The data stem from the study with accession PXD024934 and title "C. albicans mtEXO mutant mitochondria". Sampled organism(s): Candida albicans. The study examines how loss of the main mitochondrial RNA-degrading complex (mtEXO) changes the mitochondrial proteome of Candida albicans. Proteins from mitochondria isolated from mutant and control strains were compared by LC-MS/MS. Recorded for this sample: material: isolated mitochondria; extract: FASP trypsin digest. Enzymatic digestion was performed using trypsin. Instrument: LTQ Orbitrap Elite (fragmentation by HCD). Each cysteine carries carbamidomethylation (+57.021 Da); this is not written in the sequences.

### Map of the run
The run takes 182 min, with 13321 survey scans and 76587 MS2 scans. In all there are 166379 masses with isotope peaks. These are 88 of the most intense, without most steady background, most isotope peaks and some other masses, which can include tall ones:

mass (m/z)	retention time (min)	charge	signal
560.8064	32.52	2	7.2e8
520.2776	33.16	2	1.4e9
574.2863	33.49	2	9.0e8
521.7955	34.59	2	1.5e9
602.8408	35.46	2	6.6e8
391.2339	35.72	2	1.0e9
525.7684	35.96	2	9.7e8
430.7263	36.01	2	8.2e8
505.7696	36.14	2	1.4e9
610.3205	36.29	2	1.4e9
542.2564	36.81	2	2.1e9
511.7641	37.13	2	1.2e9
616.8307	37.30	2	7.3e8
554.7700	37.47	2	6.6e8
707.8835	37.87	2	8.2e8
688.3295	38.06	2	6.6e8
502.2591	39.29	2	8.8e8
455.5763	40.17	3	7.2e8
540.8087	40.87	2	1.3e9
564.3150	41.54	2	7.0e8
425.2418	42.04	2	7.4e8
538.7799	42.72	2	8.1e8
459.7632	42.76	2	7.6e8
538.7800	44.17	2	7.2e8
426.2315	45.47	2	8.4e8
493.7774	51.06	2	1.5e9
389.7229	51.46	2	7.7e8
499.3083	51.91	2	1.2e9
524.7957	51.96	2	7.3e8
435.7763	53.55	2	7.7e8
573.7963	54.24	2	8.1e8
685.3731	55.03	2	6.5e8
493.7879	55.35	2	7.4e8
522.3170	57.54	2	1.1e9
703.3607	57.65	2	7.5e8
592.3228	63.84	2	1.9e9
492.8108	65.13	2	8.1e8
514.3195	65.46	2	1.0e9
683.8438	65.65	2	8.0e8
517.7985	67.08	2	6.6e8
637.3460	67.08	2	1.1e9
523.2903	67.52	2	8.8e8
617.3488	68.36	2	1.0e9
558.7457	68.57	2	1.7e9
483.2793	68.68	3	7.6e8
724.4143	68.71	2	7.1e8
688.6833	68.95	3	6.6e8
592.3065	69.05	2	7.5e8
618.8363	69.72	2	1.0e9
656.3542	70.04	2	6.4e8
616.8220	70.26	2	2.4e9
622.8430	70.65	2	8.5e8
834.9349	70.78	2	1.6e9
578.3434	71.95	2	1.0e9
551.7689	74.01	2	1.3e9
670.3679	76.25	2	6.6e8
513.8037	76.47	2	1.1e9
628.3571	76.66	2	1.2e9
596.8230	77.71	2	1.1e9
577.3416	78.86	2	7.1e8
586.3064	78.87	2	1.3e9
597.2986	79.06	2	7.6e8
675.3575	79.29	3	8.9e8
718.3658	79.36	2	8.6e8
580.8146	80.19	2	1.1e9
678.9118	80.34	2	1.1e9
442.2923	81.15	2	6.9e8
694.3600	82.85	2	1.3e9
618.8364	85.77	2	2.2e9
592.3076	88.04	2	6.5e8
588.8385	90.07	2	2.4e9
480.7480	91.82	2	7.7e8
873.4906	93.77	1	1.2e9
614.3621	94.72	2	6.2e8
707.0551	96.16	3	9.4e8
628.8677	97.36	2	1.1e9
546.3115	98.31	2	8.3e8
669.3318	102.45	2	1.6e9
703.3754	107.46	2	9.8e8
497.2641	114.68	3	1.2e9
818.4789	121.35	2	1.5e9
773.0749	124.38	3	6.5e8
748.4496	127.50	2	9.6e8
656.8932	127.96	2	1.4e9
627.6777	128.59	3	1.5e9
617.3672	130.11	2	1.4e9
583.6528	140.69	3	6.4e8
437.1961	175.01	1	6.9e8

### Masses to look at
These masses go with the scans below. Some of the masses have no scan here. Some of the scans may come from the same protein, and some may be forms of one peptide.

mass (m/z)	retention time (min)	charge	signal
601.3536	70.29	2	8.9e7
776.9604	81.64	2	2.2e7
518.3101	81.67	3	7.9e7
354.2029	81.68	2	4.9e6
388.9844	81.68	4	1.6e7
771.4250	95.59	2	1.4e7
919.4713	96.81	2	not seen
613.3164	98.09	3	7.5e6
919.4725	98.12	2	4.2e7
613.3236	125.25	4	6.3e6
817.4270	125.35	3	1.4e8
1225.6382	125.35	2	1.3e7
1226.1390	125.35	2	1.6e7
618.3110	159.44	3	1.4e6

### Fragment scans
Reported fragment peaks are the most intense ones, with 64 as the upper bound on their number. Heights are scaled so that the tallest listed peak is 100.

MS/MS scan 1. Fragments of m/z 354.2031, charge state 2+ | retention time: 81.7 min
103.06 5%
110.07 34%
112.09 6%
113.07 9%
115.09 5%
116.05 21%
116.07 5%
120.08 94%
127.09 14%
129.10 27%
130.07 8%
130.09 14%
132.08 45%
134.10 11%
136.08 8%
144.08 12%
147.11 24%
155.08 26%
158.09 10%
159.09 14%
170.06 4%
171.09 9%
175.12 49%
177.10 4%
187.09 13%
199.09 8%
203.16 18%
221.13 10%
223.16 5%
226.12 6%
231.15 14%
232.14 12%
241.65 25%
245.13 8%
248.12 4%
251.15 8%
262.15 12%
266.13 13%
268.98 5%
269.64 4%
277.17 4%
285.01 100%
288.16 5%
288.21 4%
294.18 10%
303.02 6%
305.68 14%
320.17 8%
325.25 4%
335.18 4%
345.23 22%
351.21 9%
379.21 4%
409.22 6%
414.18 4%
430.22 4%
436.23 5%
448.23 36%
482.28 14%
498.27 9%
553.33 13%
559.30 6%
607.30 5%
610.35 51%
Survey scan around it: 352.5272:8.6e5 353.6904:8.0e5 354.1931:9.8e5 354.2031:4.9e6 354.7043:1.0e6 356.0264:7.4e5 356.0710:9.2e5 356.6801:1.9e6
Proposed sequence: PGAHLGR
Chance of being right: 99%
Source protein: Large ribosomal subunit protein uL4 (RPL4B, A0A1D8PFV1)
Fragment ions:
110.07: imm(H)
112.09: imm(R-NH3)
127.09: a2
155.08: b2
158.09: y1-NH3
175.12: y1
226.12: b3
232.14: y2
241.65: y4²⁺
266.13: int. GAH
277.17: y5²⁺
305.68: y6²⁺
345.23: y3
379.21: int. GAHL
482.28: y4
553.33: y5
610.35: y6

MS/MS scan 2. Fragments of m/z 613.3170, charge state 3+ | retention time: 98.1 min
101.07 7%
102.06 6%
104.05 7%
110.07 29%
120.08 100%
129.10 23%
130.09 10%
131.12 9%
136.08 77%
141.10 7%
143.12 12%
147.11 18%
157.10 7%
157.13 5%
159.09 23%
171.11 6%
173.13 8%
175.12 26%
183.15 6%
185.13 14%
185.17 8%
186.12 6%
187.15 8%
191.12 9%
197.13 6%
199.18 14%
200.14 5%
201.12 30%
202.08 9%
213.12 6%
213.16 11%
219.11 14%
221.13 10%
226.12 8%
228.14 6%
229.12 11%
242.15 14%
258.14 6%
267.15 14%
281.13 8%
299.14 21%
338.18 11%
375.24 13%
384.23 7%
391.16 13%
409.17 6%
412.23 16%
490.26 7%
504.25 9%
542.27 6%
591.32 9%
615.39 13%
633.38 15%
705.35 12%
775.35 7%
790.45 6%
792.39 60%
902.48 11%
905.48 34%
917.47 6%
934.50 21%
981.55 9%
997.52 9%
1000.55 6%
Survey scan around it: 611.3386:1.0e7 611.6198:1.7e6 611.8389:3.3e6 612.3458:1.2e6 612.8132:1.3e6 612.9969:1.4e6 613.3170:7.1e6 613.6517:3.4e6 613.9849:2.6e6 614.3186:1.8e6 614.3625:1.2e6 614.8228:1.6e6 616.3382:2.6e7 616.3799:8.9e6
Proposed sequence: SGYTLPSNIISNTDVTR
Chance of being right: 99%
Source protein: Large ribosomal subunit protein uL4 (RPL4B, A0A1D8PFV1)
Fragment ions:
136.08: imm(Y)
175.12: y1
281.13: int. PSN-H2O
299.14: int. PSN
375.24: y3
391.16: b4-H2O
409.17: b4
490.26: y4
504.25: b5-H2O
591.32: y5
705.35: y6
775.35: y7-NH3
792.39: y7
905.48: y8
1000.55: y9-H2O

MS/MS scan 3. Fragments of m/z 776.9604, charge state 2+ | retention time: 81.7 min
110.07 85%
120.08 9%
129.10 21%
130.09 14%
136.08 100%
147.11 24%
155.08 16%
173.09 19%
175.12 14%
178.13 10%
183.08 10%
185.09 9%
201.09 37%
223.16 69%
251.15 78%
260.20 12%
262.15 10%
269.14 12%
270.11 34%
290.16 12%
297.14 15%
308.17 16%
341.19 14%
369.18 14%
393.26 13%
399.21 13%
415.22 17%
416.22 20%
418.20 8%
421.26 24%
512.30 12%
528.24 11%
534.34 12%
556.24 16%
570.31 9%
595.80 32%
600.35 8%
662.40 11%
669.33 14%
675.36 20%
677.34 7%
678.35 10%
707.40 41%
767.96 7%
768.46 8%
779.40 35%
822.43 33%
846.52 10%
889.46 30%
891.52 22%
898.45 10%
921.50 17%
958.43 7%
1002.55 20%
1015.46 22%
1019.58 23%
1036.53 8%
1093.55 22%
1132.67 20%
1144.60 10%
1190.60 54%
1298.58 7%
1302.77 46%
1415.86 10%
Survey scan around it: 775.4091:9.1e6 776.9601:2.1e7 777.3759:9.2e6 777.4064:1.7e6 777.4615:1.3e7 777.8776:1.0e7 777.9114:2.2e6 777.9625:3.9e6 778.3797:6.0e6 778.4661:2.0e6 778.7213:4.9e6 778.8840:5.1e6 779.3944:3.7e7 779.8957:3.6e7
Proposed sequence: HLGLLQLAPGAHLGR
Chance of being right: 99%
Source protein: Large ribosomal subunit protein uL4 (RPL4B, A0A1D8PFV1)
Fragment ions:
110.07: imm(H)
175.12: y1
223.16: a2
251.15: b2
290.16: b3-H2O
308.17: b3
393.26: a4
421.26: b4
534.34: b5
662.40: b6
707.40: y7
767.96: precursor-H2O²⁺
768.46: precursor-NH3²⁺
846.52: b8
891.52: y9
1002.55: y10-NH3
1019.58: y10
1132.67: y11
1302.77: y13
1415.86: y14

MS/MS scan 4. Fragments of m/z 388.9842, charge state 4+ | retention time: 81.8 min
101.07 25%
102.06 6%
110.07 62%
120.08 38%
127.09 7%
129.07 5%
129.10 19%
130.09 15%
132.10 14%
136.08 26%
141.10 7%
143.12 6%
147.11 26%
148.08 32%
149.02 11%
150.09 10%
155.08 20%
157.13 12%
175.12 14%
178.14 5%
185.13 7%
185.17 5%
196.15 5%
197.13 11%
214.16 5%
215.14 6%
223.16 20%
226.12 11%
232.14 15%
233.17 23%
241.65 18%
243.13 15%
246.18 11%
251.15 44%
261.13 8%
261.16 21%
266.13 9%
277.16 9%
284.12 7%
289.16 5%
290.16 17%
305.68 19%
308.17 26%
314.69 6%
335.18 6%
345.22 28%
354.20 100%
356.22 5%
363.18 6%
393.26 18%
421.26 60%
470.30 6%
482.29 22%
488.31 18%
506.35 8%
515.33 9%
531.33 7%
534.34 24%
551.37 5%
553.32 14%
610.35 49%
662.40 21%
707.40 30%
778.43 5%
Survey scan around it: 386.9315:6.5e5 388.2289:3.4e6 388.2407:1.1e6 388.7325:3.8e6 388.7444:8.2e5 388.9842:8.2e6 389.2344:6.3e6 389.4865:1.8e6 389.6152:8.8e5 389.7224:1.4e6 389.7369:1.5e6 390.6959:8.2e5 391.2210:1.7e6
Same neutral mass as scan 3, at another charge and at about the same time. The peaks in common include that scan's b2, b3, b4, b5, b6, y1 and y7.
Proposed sequence: HLGLLQLAPGAHLGR
Chance of being right: 99%
Source protein: Large ribosomal subunit protein uL4 (RPL4B, A0A1D8PFV1)
Fragment ions:
101.07: imm(Q)
110.07: imm(H)
127.09: int. PG-CO
129.07: int. GA
155.08: int. PG
157.13: int. LA-CO
175.12: y1
185.13: int. LA
223.16: a2
226.12: int. APG
232.14: y2
241.65: y4²⁺
251.15: b2
266.13: int. GAH
277.16: y5²⁺
290.16: b3-H2O
305.68: y6²⁺
308.17: b3
345.22: y3
354.20: y7²⁺
363.18: int. PGAH
393.26: a4
421.26: b4
482.29: y4
506.35: a5
534.34: b5
553.32: y5
610.35: y6
662.40: b6
707.40: y7
778.43: y8

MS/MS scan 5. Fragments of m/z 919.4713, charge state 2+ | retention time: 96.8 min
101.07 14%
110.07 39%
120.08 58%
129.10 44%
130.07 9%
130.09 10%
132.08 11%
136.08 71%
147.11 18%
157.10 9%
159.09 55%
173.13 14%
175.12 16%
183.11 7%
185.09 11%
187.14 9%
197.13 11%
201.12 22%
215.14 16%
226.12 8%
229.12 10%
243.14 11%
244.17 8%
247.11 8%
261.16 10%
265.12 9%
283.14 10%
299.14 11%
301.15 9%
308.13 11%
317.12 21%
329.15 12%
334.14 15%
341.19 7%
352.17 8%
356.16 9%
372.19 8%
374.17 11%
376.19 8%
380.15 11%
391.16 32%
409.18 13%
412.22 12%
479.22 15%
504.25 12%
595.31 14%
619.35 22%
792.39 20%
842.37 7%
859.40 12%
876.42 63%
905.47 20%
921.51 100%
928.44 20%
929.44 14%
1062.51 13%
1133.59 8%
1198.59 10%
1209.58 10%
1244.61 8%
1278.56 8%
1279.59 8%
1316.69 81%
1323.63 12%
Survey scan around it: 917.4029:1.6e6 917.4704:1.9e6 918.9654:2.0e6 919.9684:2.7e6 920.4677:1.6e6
The same neutral mass as scan 2, at another charge. Recurring here: scan 2's b4, y1, y7 and y8.
Proposed sequence: SGYTLPSNIISNTDVTR
Chance of being right: 90%
Source protein: Large ribosomal subunit protein uL4 (RPL4B, A0A1D8PFV1)
Fragment ions:
136.08: imm(Y)
175.12: y1
299.14: int. PSN
308.13: b3
391.16: b4-H2O
409.18: b4
412.22: int. LPSN
504.25: b5-H2O
792.39: y7
905.47: y8
1133.59: b11
1316.69: y12

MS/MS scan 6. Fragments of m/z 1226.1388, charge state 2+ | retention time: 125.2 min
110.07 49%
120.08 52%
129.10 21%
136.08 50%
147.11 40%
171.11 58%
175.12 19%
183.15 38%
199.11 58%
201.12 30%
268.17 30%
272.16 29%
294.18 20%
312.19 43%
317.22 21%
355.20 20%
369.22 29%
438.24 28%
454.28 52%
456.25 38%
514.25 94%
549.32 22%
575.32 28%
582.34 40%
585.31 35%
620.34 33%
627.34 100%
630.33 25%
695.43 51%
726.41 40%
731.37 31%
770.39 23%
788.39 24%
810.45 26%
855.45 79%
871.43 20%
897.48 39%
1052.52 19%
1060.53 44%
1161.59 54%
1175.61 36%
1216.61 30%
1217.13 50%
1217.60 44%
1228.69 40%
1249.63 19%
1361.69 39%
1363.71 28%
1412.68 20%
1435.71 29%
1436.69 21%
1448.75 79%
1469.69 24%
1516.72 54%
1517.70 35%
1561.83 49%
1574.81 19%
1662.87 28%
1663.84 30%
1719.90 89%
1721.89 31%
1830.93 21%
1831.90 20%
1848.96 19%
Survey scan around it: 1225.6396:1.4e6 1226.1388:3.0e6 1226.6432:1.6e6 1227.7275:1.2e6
Proposed sequence: TPIGSFQGTLSSLTYSDLGAHAVK at M+1
Chance of being right: 99%
Source protein: Acetyl-CoA acetyltransferase (ERG10, A0A1D8PH52)
Fragment ions:
110.07: imm(H)
120.08: imm(F)
129.10: y1-H2O
136.08: imm(Y)
147.11: y1
171.11: a2
199.11: b2
201.12: int. LS
268.17: int. PIG
272.16: int. GTL
294.18: b3-H2O
312.19: b3
317.22: y3
355.20: int. PIGS
369.22: b4
438.24: b5-H2O
454.28: y4
456.25: b5
582.34: y6
585.31: b6-H2O
630.33: int. PIGSFQ
695.43: y7
731.37: b7
770.39: b8-H2O
788.39: b8
810.45: y8
871.43: b9-H2O
897.48: y9
1060.53: y10
1161.59: y11
1216.61: precursor-H2O²⁺
1217.13: precursor-NH3²⁺
1361.69: y13
1448.75: y14
1561.83: y15
1662.87: y16
1719.90: y17
1830.93: y18-NH3

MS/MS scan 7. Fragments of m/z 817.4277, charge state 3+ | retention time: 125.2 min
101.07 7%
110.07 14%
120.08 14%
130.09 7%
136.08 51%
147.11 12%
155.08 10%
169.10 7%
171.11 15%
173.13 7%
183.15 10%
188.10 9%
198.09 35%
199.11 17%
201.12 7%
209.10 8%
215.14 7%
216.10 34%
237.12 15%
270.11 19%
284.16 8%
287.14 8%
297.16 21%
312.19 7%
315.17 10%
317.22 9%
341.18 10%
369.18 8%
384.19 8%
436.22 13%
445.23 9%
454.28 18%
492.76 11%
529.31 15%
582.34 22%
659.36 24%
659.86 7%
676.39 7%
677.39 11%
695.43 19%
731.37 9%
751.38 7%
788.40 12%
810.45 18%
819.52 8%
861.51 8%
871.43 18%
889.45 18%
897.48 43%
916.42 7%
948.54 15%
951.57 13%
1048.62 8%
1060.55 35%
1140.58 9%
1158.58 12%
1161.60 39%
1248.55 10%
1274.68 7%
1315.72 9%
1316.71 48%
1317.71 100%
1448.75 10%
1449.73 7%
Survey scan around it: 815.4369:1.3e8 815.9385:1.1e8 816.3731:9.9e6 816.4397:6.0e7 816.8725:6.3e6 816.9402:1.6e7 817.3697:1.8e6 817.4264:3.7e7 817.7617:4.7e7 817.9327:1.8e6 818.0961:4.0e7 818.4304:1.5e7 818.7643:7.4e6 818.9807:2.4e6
Proposed sequence: TPIGSFQGTLSSLTYSDLGAHAVK
Chance of being right: 99%
Source protein: Acetyl-CoA acetyltransferase (ERG10, A0A1D8PH52)
Fragment ions:
101.07: imm(Q)
110.07: imm(H)
120.08: imm(F)
130.09: y1-NH3
136.08: imm(Y)
147.11: y1
171.11: a2
173.13: int. LS-CO
199.11: b2
201.12: int. LS
209.10: int. AH
215.14: int. TL
287.14: int. QGT
312.19: b3
317.22: y3
454.28: y4
582.34: y6
695.43: y7
731.37: b7
788.40: b8
810.45: y8
871.43: b9-H2O
889.45: b9
897.48: y9
1060.55: y10
1158.58: b12-H2O
1161.60: y11
1274.68: y12
1448.75: y14

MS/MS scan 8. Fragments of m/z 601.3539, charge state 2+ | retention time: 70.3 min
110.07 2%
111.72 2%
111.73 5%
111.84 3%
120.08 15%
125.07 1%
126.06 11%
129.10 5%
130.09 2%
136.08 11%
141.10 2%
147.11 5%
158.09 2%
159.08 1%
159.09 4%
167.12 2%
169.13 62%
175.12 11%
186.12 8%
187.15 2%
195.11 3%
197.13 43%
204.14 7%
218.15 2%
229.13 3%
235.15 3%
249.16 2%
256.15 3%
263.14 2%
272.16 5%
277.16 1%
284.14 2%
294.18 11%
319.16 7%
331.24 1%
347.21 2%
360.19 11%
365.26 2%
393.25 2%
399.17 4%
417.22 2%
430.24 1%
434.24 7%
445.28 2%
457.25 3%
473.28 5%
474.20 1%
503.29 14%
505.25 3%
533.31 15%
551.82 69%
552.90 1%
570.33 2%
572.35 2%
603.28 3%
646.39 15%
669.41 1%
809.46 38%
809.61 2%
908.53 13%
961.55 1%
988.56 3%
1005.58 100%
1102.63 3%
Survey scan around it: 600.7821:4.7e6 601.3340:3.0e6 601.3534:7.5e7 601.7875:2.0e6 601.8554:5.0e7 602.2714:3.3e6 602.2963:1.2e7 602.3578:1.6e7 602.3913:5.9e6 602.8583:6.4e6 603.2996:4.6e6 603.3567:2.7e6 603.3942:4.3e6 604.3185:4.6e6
Proposed sequence: VPPVYIVSTAR
Chance of being right: 99%
Source protein: Acetyl-CoA acetyltransferase (ERG10, A0A1D8PH52)
Fragment ions:
136.08: imm(Y)
158.09: y1-NH3
167.12: int. PP-CO
169.13: a2
175.12: y1
195.11: int. PP
197.13: b2
229.13: y2-NH3
235.15: int. VY-CO
249.16: int. YI-CO
263.14: int. VY
277.16: int. YI
294.18: b3
347.21: y3
360.19: int. PVY
365.26: a4
393.25: b4
417.22: y4-NH3
434.24: y4
457.25: int. PPVY
473.28: int. PVYI
503.29: y9²⁺
533.31: y5
551.82: y10²⁺
570.33: int. PPVYI
572.35: int. PVYIV
646.39: y6
809.46: y7
908.53: y8
988.56: y9-NH3
1005.58: y9
1102.63: y10

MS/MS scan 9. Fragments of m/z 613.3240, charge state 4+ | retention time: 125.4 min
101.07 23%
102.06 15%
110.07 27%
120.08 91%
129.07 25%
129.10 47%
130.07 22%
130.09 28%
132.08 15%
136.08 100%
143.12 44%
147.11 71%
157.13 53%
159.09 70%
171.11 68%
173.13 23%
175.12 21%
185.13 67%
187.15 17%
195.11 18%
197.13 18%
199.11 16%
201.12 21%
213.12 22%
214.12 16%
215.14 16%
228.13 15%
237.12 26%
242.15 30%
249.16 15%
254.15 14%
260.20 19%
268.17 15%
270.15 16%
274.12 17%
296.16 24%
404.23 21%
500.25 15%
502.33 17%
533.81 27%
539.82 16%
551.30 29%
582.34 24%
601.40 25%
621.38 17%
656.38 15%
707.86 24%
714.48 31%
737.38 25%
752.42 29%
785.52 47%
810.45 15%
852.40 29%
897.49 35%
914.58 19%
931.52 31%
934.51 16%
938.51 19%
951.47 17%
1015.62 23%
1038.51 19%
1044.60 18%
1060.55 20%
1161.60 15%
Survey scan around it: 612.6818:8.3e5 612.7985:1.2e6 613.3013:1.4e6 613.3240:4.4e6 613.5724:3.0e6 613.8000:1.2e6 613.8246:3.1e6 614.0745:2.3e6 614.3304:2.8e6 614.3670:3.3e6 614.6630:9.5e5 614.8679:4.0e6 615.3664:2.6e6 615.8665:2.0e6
The same neutral mass as scan 7, in a different charge state and at about the same time. Recurring here: scan 7's b2, y1, y6, y8, y9, y10 and y11.
Proposed sequence: TPIGSFQGTLSSLTYSDLGAHAVK
Chance of being right: 90%
Source protein: Acetyl-CoA acetyltransferase (ERG10, A0A1D8PH52)
Fragment ions:
101.07: imm(Q)
110.07: imm(H)
120.08: imm(F)
129.10: y1-H2O
130.09: y1-NH3
136.08: imm(Y)
147.11: y1
171.11: a2
199.11: b2
242.15: int. LGA
268.17: int. PIG
582.34: y6
810.45: y8
897.49: y9
1060.55: y10
1161.60: y11
Probably co-isolated: WSVDWFATGR (2+), giving y1 175.12, b2 274.12, y4 404.23, y5 551.30, y6 737.38, y8 951.47, y9 1038.51

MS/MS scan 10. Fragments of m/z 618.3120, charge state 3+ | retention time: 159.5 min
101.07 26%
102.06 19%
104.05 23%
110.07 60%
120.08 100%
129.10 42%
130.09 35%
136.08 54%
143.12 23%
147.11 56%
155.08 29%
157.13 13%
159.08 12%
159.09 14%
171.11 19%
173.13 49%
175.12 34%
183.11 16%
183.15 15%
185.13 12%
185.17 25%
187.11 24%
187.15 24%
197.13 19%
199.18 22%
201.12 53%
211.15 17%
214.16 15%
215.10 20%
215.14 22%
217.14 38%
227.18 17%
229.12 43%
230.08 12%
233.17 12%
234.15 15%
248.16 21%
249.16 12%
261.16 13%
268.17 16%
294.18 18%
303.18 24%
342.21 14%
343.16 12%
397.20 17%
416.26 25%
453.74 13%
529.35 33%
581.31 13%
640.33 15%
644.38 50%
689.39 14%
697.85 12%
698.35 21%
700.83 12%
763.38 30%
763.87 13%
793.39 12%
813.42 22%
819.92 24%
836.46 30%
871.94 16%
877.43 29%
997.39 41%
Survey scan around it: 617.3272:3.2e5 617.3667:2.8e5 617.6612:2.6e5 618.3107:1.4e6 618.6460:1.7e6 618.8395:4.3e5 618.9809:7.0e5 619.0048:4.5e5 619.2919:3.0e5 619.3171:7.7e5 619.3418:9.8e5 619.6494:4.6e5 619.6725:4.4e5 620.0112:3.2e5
Proposed sequence: not identified

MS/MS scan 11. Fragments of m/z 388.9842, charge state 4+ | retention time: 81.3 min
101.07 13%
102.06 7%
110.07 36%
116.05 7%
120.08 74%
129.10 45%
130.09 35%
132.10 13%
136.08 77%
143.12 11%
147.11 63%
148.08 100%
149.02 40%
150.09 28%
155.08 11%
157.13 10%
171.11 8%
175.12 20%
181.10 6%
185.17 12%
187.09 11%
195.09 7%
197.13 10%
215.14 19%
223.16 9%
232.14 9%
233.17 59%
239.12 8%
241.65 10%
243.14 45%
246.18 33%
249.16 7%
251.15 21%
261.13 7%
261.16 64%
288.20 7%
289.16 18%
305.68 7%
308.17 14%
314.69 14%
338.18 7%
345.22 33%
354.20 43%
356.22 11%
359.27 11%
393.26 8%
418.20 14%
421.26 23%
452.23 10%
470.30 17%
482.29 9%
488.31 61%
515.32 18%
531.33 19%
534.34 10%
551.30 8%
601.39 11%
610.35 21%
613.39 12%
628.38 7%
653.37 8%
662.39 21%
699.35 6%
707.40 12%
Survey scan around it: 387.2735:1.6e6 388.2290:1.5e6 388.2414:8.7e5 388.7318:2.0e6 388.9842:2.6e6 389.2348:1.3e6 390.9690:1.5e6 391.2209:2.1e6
The same precursor as scan 4. The peaks in common include scan 4's y1, y2, y4, y4²⁺, y6, y6²⁺, y7 and y7²⁺.
Proposed sequence: HLGLLQLAPGAHLGR
Chance of being right: 99%
Source protein: Large ribosomal subunit protein uL4 (RPL4B, A0A1D8PFV1)
Fragment ions:
101.07: imm(Q)
110.07: imm(H)
175.12: y1
223.16: a2
232.14: y2
241.65: y4²⁺
251.15: b2
305.68: y6²⁺
308.17: b3
354.20: y7²⁺
393.26: a4
421.26: b4
482.29: y4
534.34: b5
610.35: y6
707.40: y7

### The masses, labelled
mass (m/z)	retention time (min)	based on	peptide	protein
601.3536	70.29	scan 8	VPPVYIVSTAR	ERG10
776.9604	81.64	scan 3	HLGLLQLAPGAHLGR	RPL4B
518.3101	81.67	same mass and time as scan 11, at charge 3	HLGLLQLAPGAHLGR	RPL4B
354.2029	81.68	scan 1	PGAHLGR	RPL4B
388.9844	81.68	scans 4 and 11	HLGLLQLAPGAHLGR	RPL4B
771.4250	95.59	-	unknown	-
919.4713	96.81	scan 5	SGYTLPSNIISNTDVTR	RPL4B
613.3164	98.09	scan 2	SGYTLPSNIISNTDVTR	RPL4B
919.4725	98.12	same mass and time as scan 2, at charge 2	SGYTLPSNIISNTDVTR	RPL4B
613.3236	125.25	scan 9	TPIGSFQGTLSSLTYSDLGAHAVK	ERG10
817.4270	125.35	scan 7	TPIGSFQGTLSSLTYSDLGAHAVK	ERG10
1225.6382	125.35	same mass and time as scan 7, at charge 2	TPIGSFQGTLSSLTYSDLGAHAVK	ERG10
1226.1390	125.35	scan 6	TPIGSFQGTLSSLTYSDLGAHAVK at M+1	ERG10
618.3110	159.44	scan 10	unknown	-

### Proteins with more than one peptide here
- Scans 1, 2, 3, 4, 5 and 11: 3 peptides of Large ribosomal subunit protein uL4 (RPL4B, A0A1D8PFV1). These scans cover residues 233-247 and 273-289 of its 363 residues.
- Scans 6, 7, 8 and 9: 2 peptides of Acetyl-CoA acetyltransferase (ERG10, A0A1D8PH52). These scans cover residues 2-36 of its 402 residues.